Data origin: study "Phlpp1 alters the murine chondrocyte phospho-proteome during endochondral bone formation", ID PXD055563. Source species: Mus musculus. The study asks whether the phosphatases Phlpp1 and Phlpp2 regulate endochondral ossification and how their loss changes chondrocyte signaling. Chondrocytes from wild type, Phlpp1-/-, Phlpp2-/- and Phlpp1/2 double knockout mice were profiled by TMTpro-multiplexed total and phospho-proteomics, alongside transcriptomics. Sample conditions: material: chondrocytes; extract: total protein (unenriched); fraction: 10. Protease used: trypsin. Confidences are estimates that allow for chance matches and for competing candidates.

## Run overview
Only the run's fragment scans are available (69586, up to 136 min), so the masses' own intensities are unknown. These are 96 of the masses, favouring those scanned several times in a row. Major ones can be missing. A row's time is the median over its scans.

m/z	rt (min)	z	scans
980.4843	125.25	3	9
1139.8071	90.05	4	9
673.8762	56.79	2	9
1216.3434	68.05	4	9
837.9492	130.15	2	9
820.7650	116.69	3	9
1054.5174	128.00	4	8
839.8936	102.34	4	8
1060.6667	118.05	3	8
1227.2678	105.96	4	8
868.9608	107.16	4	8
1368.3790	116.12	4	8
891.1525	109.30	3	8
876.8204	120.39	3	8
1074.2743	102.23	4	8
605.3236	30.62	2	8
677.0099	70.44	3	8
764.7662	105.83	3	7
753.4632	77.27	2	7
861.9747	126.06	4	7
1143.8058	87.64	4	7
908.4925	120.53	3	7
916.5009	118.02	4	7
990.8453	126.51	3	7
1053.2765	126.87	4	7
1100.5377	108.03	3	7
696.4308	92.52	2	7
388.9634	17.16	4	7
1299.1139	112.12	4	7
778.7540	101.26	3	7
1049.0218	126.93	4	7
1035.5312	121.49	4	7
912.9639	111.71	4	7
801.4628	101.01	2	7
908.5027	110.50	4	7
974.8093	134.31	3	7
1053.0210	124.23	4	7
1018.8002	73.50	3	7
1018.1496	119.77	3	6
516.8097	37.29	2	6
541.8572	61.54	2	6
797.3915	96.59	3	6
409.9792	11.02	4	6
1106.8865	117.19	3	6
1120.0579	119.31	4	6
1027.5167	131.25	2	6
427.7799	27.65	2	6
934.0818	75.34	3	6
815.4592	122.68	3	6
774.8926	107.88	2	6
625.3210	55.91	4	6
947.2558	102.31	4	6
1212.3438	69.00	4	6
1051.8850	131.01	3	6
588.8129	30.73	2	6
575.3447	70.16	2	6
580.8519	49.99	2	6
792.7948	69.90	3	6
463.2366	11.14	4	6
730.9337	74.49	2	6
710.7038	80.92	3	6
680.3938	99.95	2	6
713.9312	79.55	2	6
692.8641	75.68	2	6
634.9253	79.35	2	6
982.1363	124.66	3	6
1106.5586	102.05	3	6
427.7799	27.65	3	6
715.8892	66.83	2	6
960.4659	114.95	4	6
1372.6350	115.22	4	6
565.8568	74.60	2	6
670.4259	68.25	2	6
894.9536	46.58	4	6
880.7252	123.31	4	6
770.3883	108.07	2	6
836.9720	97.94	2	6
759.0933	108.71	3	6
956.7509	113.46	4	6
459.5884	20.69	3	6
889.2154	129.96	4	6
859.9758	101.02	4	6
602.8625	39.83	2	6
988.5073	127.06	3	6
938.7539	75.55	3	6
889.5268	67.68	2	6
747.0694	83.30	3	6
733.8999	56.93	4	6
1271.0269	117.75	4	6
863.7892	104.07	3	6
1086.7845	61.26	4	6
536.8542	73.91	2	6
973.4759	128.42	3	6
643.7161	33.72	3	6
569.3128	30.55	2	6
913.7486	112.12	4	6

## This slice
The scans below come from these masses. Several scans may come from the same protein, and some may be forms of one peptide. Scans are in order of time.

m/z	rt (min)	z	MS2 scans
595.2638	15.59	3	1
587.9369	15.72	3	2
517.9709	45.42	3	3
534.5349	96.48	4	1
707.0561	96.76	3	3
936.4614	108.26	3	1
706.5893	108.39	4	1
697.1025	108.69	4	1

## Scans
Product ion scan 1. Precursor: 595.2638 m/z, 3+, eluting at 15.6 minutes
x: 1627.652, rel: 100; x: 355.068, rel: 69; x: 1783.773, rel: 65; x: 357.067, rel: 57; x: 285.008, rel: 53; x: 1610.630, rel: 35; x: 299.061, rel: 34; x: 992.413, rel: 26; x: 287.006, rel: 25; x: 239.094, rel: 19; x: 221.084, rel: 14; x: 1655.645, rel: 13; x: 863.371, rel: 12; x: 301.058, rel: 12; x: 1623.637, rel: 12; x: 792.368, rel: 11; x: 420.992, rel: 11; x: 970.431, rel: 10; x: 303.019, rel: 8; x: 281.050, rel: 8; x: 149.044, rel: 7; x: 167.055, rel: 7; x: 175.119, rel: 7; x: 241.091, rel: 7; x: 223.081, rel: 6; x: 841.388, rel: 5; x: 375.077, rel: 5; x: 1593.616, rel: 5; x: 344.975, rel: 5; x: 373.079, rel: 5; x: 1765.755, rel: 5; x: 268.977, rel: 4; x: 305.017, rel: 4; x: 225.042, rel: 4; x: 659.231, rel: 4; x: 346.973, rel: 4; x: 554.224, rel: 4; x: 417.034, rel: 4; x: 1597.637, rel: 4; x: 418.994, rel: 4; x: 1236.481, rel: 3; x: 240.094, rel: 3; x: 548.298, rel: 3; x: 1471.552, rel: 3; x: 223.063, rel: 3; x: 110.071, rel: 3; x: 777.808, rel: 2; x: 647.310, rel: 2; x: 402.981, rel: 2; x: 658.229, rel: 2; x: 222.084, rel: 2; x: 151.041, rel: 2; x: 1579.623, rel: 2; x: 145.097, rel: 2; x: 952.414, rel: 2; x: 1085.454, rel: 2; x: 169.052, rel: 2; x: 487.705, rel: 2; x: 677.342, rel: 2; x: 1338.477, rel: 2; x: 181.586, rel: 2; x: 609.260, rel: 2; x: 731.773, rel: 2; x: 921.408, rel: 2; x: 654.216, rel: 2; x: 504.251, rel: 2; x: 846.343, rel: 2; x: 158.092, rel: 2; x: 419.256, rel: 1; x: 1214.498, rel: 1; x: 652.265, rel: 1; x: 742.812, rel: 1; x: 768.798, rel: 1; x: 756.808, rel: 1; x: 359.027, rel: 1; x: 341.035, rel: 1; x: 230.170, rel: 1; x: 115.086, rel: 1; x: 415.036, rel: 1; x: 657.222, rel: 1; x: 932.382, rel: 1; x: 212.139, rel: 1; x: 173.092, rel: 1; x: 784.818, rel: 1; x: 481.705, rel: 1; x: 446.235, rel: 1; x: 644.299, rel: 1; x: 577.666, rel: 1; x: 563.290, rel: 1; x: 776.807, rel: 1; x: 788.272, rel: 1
Top candidate: [+304.2071]-NEEDEGHSNSSPR + a sodium ion in place of a proton (+21.982 Da) (site open)
How sure: weak
Close rivals: nothing close
Peak annotations: 175.119 (y1); 446.235 (y4); 647.310 (y6); 841.388 (y8); 992.413 (y9); 554.224 (y10++); 1236.481 (y11); 419.256 (b1); 548.298 (b2); 677.342 (b3); 792.368 (b4); 756.808 (b11++); 158.092 (y1-NH3); 487.705 (y9-H2O++); 1783.773 (p); 110.071 (immonium H)

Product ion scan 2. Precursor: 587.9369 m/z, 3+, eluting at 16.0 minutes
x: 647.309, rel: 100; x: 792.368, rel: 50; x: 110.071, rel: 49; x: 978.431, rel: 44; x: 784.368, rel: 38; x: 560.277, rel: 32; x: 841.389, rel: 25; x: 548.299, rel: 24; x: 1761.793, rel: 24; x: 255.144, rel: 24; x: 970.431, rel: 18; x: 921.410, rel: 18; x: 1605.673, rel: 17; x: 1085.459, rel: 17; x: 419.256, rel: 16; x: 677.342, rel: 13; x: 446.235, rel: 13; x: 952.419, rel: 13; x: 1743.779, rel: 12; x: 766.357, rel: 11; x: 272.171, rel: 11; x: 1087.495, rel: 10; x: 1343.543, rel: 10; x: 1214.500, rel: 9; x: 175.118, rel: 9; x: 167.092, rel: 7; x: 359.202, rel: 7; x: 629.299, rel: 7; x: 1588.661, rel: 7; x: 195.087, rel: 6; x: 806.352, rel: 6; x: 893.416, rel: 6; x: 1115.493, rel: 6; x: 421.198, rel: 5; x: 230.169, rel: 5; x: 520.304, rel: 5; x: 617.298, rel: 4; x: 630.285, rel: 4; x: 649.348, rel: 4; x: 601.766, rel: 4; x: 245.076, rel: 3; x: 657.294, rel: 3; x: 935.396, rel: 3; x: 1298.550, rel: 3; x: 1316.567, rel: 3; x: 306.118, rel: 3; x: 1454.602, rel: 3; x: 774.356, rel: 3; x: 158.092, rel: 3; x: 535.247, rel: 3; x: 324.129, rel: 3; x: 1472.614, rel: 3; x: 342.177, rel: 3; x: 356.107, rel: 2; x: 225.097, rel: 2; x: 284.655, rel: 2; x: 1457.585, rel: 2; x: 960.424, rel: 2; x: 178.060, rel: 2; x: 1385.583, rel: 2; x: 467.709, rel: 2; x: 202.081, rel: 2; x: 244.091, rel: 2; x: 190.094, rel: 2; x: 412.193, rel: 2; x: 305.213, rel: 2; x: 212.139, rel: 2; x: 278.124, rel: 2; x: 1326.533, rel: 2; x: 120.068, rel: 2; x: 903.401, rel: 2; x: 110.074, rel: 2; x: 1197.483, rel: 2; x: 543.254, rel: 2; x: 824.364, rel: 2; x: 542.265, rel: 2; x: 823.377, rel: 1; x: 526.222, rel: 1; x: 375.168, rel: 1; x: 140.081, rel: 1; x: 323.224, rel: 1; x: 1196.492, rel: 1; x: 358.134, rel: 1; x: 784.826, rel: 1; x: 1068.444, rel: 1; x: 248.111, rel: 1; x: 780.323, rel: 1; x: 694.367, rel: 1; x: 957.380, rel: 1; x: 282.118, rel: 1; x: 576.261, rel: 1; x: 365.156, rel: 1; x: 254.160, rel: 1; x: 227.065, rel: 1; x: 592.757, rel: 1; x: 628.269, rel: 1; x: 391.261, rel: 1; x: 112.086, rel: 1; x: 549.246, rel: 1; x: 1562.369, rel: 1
Top candidate: [+304.2071]-NEEDEGHSNSSPR
How sure: very strong
Close rivals: nothing close
Peak annotations: 175.118 (y1); 272.171 (y2); 359.202 (y3); 446.235 (y4); 560.277 (y5); 647.309 (y6); 784.368 (y7); 841.389 (y8); 421.198 (y8++); 970.431 (y9); 1085.459 (y10); 1214.500 (y11); 1343.543 (y12); 419.256 (b1); 548.299 (b2); 677.342 (b3); 792.368 (b4); 921.410 (b5); 978.431 (b6); 1115.493 (b7); 601.766 (b8++); 1316.567 (b9); 158.092 (y1-NH3); 254.160 (y2-H2O); 255.144 (y2-NH3); 342.177 (y3-NH3); 542.265 (y5-H2O); 543.254 (y5-NH3); 629.299 (y6-H2O); 630.285 (y6-NH3); 766.357 (y7-H2O); 823.377 (y8-H2O); 824.364 (y8-NH3); 412.193 (y8-H2O++); 952.419 (y9-H2O); 1196.492 (y11-H2O); 1197.483 (y11-NH3); 774.356 (b4-H2O); 903.401 (b5-H2O); 960.424 (b6-H2O); 549.246 (b7-H2O++); 592.757 (b8-H2O++); 1298.550 (b9-H2O); 1385.583 (b10-H2O); 1472.614 (b11-H2O); 391.261 (a1); 520.304 (a2); 649.348 (a3); 893.416 (a5); 1087.495 (a7); 1761.793 (p); 167.092 (internal GH-CO); 195.087 (internal GH); 202.081 (internal SN); 225.097 (internal HS); 227.065 (internal ED-H2O); 245.076 (internal ED); 282.118 (internal GHS); 306.118 (internal EGH-H2O); 324.129 (internal EGH); 110.071 (immonium H); 112.086 (immonium R-NH3); 305.213 (whole tag)

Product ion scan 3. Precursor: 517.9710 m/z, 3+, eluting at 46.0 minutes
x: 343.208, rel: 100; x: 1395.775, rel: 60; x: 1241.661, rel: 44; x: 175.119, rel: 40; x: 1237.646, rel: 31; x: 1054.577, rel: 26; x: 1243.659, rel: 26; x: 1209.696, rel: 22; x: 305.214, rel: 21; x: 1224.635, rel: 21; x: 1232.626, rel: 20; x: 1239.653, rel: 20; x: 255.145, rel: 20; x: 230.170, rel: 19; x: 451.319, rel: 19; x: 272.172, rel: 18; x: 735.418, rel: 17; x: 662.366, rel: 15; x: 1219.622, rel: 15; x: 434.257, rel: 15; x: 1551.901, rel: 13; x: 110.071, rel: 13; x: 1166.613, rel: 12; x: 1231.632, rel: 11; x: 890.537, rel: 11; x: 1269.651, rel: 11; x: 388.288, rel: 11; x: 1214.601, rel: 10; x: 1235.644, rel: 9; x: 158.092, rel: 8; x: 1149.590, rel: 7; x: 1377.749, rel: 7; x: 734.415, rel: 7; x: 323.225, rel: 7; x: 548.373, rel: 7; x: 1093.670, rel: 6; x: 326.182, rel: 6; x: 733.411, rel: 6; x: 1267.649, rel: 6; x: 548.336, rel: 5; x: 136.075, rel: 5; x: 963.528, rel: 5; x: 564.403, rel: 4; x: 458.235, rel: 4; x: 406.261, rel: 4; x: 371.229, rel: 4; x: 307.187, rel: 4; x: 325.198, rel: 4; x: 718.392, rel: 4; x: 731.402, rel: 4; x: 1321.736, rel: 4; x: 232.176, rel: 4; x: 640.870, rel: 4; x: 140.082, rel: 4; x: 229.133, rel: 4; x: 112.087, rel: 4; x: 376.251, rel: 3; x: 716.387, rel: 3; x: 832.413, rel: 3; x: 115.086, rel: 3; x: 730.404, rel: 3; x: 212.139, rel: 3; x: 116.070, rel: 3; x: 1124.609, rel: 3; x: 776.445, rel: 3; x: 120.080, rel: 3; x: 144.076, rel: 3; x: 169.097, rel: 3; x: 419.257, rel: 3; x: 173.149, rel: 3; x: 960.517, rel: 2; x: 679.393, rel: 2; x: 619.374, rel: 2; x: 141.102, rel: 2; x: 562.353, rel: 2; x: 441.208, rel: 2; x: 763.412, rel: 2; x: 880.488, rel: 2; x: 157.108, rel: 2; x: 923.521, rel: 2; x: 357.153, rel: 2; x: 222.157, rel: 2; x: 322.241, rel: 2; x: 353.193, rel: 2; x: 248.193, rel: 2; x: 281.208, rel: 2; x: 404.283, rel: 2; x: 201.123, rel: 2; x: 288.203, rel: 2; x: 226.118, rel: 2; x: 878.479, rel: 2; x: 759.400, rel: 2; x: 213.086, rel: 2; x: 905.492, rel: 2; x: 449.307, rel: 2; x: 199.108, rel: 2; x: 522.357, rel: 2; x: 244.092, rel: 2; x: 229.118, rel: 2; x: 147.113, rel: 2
Top candidate: [+304.2071]-ELDK[+304.2071]DAPR
How sure: very strong
Close rivals: nothing close
Peak annotations: 175.119 (y1); 272.172 (y2); 343.208 (y3); 458.235 (y4); 890.537 (y5); 434.257 (b1); 662.366 (b3); 1209.696 (b5); 640.870 (b6++); 157.108 (y1-H2O); 158.092 (y1-NH3); 255.145 (y2-NH3); 325.198 (y3-H2O); 326.182 (y3-NH3); 441.208 (y4-NH3); 406.261 (a1); 1551.901 (p); 619.374 (internal K[+304.2071]DA); 776.445 (internal LDK[+304.2071]D); 112.087 (immonium R-NH3); 305.214 (whole tag)

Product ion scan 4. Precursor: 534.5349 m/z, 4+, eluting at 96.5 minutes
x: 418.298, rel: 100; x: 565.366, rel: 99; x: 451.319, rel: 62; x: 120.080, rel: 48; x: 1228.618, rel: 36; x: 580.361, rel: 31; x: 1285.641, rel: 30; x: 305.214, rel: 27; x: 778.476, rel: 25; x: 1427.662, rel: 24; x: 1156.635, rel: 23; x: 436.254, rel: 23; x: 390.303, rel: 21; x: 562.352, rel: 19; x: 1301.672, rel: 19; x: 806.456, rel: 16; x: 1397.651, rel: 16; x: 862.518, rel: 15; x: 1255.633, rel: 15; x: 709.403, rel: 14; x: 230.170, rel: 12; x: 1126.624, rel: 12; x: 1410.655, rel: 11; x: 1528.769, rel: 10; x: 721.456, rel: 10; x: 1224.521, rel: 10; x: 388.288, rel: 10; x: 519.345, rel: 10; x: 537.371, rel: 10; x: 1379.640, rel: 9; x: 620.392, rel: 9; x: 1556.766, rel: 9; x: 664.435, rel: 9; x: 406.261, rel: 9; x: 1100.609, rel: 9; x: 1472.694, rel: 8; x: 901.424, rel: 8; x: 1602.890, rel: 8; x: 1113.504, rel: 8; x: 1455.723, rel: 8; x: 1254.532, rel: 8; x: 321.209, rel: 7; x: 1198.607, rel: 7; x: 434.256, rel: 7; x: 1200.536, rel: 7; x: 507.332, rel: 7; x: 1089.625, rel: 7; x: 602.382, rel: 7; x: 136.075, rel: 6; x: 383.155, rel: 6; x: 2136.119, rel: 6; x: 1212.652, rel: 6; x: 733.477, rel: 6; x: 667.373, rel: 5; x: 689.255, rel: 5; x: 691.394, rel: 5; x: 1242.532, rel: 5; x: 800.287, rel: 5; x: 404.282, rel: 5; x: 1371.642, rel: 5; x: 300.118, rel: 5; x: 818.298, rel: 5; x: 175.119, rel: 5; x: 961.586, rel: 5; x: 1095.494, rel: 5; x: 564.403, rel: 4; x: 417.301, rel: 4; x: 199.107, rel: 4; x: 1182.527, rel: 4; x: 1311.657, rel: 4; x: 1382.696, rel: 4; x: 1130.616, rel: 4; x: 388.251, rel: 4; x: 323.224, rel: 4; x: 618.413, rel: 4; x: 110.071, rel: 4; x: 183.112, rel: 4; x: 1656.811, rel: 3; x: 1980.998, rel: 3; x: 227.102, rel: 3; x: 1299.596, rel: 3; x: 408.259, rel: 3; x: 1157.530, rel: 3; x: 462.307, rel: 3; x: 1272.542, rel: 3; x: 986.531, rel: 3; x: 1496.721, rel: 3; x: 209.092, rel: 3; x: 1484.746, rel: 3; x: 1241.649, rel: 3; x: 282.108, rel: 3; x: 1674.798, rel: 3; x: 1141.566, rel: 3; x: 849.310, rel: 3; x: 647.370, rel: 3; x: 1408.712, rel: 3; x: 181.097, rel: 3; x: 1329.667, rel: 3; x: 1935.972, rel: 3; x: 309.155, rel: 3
Top candidate: [+304.2071]-IFVGGLSPDTPEEK[+304.2071] with a calcium ion in place of two protons (+37.947 Da); the site is not settled
How sure: strong
Close rivals: nothing close
Peak annotations: 451.319 (y1); 580.361 (y2); 709.403 (y3); 806.456 (y4); 1157.530 (y7); 418.298 (b1); 565.366 (b2); 664.435 (b3); 721.456 (b4); 778.476 (b5); 1228.618 (b9); 1329.667 (b10); 562.352 (y2-H2O); 691.394 (y3-H2O); 1397.651 (y10-NH3); 1311.657 (b10-H2O); 1408.712 (b11-H2O); 390.303 (a1); 537.371 (a2); 1301.672 (a10); 181.097 (internal TP-H2O); 199.107 (internal TP); 209.092 (internal PE-H2O); 227.102 (internal PE); 120.080 (immonium F); 305.214 (whole tag)

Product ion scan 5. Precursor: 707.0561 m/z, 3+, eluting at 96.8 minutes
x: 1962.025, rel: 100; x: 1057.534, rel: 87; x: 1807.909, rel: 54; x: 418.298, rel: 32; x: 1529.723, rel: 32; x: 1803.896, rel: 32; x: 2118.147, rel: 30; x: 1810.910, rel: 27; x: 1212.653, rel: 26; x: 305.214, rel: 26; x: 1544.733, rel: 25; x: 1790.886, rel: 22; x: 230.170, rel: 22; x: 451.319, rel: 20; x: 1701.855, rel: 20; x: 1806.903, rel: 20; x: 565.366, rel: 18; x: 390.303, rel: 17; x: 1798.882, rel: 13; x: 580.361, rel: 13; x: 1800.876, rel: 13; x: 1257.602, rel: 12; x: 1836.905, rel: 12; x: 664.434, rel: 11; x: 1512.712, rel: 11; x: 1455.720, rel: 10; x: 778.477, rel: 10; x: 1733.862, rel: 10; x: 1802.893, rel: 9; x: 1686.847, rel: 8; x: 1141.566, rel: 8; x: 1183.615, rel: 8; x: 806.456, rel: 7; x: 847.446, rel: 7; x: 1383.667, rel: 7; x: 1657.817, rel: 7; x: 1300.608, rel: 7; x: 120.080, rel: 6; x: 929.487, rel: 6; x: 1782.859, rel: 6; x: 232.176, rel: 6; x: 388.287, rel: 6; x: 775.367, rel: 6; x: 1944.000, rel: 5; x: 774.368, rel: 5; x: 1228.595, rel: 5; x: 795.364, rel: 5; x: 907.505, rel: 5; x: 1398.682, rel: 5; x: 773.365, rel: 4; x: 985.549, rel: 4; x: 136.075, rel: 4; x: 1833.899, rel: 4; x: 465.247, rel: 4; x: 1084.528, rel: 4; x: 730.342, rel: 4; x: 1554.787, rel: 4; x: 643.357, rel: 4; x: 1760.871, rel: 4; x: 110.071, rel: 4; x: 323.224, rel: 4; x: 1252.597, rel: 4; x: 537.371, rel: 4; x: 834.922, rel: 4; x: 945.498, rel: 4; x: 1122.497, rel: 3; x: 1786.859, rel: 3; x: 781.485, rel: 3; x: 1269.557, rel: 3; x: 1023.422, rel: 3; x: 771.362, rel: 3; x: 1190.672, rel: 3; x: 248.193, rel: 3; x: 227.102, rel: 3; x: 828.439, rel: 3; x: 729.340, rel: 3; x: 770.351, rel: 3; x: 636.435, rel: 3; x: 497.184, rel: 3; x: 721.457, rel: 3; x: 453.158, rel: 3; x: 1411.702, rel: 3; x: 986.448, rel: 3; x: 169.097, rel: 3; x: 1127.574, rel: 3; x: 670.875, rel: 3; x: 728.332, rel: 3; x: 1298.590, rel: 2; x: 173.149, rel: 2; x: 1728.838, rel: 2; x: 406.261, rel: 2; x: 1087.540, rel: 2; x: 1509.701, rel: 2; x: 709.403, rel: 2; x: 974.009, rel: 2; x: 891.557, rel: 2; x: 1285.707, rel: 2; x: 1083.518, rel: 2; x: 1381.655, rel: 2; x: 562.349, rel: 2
Compared with scan 4, the neutral mass is about 15.96 Da lighter. Recurring here: scan 4's b2, b3, b4, b5, y1, y2, y3 and y4. Moved by the same mass: that scan's b9 to 1212.653, y7 to 1141.566.
Top candidate: [+304.2071]-IFVGGLSPDTPEEK[+304.2071] with a sodium ion in place of a proton (+21.982 Da) (unlocalised)
How sure: strong
Close rivals: nothing close
Peak annotations: 451.319 (y1); 580.361 (y2); 709.403 (y3); 806.456 (y4); 907.505 (y5); 1141.566 (y7); 1228.595 (y8); 1455.720 (y11); 1554.787 (y12); 1701.855 (y13); 418.298 (b1); 565.366 (b2); 664.434 (b3); 721.457 (b4); 778.477 (b5); 891.557 (b6); 1212.653 (b9); 562.349 (y2-H2O); 390.303 (a1); 537.371 (a2); 636.435 (a3); 120.080 (immonium F); 305.214 (whole tag)

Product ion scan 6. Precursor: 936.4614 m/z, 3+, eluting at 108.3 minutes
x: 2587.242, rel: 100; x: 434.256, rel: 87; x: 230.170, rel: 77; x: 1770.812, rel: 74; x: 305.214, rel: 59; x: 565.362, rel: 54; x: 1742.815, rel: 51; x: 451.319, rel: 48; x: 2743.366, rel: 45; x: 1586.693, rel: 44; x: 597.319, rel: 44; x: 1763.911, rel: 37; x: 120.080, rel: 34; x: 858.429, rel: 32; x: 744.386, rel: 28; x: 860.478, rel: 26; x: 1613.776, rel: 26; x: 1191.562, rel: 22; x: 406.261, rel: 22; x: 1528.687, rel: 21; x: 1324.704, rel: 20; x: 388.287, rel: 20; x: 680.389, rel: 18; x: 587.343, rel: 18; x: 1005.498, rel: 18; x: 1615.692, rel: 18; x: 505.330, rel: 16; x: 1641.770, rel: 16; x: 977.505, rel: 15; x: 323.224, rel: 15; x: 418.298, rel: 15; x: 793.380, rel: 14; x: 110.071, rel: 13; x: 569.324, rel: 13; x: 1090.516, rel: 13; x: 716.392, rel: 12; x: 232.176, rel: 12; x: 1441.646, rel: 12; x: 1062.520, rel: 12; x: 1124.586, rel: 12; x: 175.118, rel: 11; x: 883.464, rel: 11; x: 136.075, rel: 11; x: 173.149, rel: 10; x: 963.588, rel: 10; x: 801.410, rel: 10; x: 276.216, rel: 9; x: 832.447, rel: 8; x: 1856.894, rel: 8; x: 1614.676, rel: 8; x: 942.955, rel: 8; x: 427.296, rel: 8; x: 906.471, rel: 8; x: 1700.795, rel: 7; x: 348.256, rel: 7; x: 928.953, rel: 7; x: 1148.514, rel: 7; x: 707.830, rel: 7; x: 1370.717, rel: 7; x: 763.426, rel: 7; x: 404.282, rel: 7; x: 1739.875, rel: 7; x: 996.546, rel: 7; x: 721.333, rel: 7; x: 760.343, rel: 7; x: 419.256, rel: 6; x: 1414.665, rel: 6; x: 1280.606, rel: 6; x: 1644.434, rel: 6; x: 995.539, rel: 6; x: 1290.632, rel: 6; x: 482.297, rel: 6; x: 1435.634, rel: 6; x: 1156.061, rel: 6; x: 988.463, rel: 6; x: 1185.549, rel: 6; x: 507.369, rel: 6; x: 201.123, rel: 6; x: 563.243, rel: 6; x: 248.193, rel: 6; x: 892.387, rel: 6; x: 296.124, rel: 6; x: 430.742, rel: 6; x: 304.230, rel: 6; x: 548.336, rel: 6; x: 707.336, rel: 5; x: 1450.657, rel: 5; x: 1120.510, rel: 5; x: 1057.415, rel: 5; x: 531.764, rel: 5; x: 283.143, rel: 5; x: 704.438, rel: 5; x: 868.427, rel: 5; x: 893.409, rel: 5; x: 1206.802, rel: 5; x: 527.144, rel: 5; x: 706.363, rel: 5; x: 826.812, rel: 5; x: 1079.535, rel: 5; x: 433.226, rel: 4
Top candidate: [+304.2071]-EYFGGFGEVESIELPM[+15.9949]DNK[+304.2071] with a sodium ion in place of a proton (+21.982 Da); the site is not settled
How sure: moderate
Close rivals: [+304.2071]-EYFGGFGEVESIELP[+15.9949]MDNK[+304.2071] and a sodium ion in place of a proton (+21.982 Da), position not fixed by the fragments (very weak)
Peak annotations (best match): 451.319 (y1); 565.362 (y2); 680.389 (y3); 434.256 (b1); 597.319 (b2); 744.386 (b3); 801.410 (b4); 858.429 (b5); 1005.498 (b6); 1062.520 (b7); 1191.562 (b8); 1290.632 (b9); 1441.646 (b10); 1528.687 (b11); 1641.770 (b12); 1770.812 (b13); 548.336 (y2-NH3); 763.426 (y4-CH4SO); 860.478 (y5-CH4SO); 906.471 (y5-H2O); 406.261 (a1); 569.324 (a2); 716.392 (a3); 977.505 (a6); 1613.776 (a12); 1742.815 (a13); 120.080 (immonium F); 136.075 (immonium Y); 305.214 (whole tag)

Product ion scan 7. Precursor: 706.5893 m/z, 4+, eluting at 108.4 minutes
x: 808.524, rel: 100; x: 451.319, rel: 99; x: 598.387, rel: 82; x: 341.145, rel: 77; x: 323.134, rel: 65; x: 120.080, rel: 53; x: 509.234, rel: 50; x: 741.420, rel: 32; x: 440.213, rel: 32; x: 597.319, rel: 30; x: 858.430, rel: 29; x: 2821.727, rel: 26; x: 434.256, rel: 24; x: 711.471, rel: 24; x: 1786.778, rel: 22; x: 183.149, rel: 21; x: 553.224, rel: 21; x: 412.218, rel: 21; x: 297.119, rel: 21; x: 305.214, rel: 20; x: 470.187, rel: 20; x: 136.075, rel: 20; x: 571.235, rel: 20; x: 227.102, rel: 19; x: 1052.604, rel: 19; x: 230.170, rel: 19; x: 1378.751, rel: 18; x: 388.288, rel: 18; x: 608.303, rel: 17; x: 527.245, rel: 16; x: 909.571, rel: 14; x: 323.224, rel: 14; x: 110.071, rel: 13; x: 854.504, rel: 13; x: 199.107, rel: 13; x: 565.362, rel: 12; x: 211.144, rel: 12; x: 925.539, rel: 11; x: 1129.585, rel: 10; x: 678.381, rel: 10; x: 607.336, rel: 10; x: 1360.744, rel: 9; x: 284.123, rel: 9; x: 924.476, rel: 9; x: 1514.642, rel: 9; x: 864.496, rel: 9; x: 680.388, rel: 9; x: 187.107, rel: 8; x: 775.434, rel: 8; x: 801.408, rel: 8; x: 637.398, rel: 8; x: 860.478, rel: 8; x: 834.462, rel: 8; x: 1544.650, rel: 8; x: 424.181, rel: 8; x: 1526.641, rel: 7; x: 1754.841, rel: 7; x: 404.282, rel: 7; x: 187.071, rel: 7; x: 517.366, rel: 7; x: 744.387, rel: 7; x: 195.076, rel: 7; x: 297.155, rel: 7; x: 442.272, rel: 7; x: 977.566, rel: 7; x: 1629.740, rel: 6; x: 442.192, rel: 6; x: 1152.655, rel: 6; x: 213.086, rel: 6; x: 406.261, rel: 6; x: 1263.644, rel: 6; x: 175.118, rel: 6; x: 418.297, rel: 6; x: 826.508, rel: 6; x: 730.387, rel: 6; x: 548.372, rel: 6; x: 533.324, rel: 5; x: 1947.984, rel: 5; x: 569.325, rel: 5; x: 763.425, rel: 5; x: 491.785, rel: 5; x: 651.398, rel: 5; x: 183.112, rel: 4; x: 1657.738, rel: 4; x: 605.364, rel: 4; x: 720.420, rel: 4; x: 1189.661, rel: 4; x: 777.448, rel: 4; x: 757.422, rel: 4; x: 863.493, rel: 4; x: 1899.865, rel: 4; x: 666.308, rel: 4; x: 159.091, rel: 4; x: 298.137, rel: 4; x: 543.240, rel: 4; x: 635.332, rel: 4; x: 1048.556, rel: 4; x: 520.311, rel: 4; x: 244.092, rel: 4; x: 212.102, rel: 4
Top candidate: [+304.2071]-EYFGGFGEVESIELPM[+15.9949]DNK[+304.2071], carrying a calcium ion in place of two protons (+37.947 Da) at an undetermined site
How sure: moderate
Close rivals: [+304.2071]-EYFGGFGEVESIELP[+15.9949]MDNK[+304.2071] + a calcium ion in place of two protons (+37.947 Da) (site open) (very weak)
Peak annotations (best match): 451.319 (y1); 565.362 (y2); 680.388 (y3); 924.476 (y5); 434.256 (b1); 597.319 (b2); 744.387 (b3); 801.408 (b4); 858.430 (b5); 1544.650 (b11); 1657.738 (b12); 1786.778 (b13); 1899.865 (b14); 763.425 (y4-CH4SO); 860.478 (y5-CH4SO); 1754.841 (y13-CH4SO); 1526.641 (b11-H2O); 406.261 (a1); 569.325 (a2); 1629.740 (a12); 120.080 (immonium F); 136.075 (immonium Y); 305.214 (whole tag)

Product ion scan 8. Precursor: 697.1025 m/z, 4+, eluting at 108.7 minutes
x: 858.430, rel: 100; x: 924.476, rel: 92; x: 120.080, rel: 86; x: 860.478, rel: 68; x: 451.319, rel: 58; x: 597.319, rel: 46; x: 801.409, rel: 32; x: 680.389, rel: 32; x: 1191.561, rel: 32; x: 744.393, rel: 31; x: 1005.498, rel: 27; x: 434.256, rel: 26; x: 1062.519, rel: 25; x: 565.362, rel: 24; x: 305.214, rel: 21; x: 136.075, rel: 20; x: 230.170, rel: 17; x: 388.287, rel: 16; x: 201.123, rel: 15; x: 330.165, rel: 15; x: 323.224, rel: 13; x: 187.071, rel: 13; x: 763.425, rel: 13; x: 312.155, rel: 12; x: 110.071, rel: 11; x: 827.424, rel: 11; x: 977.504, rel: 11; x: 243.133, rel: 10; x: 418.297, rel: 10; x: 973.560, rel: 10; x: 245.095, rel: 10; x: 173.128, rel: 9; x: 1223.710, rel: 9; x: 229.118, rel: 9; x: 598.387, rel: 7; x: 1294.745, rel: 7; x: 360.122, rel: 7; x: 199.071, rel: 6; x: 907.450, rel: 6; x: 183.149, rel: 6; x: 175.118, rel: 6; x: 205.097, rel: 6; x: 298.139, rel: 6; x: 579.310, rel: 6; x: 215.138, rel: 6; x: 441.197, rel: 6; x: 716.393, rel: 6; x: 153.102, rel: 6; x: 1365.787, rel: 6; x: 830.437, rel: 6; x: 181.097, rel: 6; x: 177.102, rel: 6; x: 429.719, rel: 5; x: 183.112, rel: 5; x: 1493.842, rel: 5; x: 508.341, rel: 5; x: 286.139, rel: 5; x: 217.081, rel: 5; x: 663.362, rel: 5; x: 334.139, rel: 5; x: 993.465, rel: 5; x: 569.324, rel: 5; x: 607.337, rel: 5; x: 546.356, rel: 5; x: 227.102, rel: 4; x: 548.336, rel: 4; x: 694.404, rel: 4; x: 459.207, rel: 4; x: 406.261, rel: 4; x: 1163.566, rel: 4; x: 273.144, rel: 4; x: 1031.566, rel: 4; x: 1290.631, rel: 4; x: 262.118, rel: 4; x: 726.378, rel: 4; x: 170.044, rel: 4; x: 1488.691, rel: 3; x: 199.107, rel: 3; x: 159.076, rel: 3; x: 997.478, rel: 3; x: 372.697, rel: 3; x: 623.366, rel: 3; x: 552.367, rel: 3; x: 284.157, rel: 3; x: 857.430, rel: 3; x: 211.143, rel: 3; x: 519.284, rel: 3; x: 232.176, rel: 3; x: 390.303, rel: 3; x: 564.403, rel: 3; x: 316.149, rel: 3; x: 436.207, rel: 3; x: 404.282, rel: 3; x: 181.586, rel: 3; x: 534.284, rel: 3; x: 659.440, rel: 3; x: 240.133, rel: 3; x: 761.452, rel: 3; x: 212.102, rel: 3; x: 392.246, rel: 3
Top candidate: [+304.2071]-EYFGGFGEVESIELPM[+15.9949]DNK[+304.2071]
How sure: very strong
Close rivals: nothing close
Peak annotations: 451.319 (y1); 565.362 (y2); 680.389 (y3); 827.424 (y4); 924.476 (y5); 519.284 (y6++); 434.256 (b1); 597.319 (b2); 744.393 (b3); 801.409 (b4); 858.430 (b5); 1005.498 (b6); 1062.519 (b7); 1191.561 (b8); 1290.631 (b9); 548.336 (y2-NH3); 663.362 (y3-NH3); 763.425 (y4-CH4SO); 860.478 (y5-CH4SO); 907.450 (y5-NH3); 973.560 (y6-CH4SO); 579.310 (b2-H2O); 726.378 (b3-H2O); 1488.691 (b11-H2O); 406.261 (a1); 569.324 (a2); 716.393 (a3); 830.437 (a5); 977.504 (a6); 1163.566 (a8); 159.076 (internal GE-CO); 173.128 (internal SI-CO); 177.102 (internal FG-CO); 183.112 (internal SI-H2O); 183.149 (internal LP-CO); 187.071 (internal GE); 199.071 (internal ES-H2O); 201.123 (internal SI); 205.097 (internal FG); 211.143 (internal LP); 215.138 (internal IE-CO); 217.081 (internal ES); 229.118 (internal EV); 243.133 (internal IE); 245.095 (internal PM[+15.9949]); 262.118 (internal FGG); 286.139 (internal GEV); 298.139 (internal VES-H2O); 312.155 (internal ESI-H2O); 316.149 (internal VES); 330.165 (internal ESI); 334.139 (internal FGE); 360.122 (internal PM[+15.9949]D); 459.207 (internal ESIE); 120.080 (immonium F); 136.075 (immonium Y); 305.214 (whole tag)

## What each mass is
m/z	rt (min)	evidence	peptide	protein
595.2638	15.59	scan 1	[+304.2071]-NEEDEGHSNSSPR with a sodium ion in place of a proton (+21.982 Da) (unlocalised) (only a guess)	Hnrnpd, if the peptide is right
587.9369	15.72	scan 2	[+304.2071]-NEEDEGHSNSSPR	Hnrnpd
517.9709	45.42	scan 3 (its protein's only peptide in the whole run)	[+304.2071]-ELDK[+304.2071]DAPR	Esf1 (rests on one peptide)
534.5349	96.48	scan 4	[+304.2071]-IFVGGLSPDTPEEK[+304.2071] with a calcium ion in place of two protons (+37.947 Da) (unlocalised)	Hnrnpd
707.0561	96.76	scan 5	[+304.2071]-IFVGGLSPDTPEEK[+304.2071] + a sodium ion in place of a proton (+21.982 Da) (site open)	Hnrnpd
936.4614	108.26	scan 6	[+304.2071]-EYFGGFGEVESIELPM[+15.9949]DNK[+304.2071] + a sodium ion in place of a proton (+21.982 Da) (site open) (site uncertain)	Hnrnpd
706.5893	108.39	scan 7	[+304.2071]-EYFGGFGEVESIELPM[+15.9949]DNK[+304.2071] with a calcium ion in place of two protons (+37.947 Da) (unlocalised) (site uncertain)	Hnrnpd
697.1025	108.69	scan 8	[+304.2071]-EYFGGFGEVESIELPM[+15.9949]DNK[+304.2071]	Hnrnpd

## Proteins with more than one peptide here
- Scans 2, 4, 5, 6, 7 and 8: 3 peptides of Heterogeneous nuclear ribonucleoprotein D0 (Hnrnpd, Q60668). These scans cover residues 73-85, 184-197 and 200-218 of its 355 residues. Scan 1 may belong here too.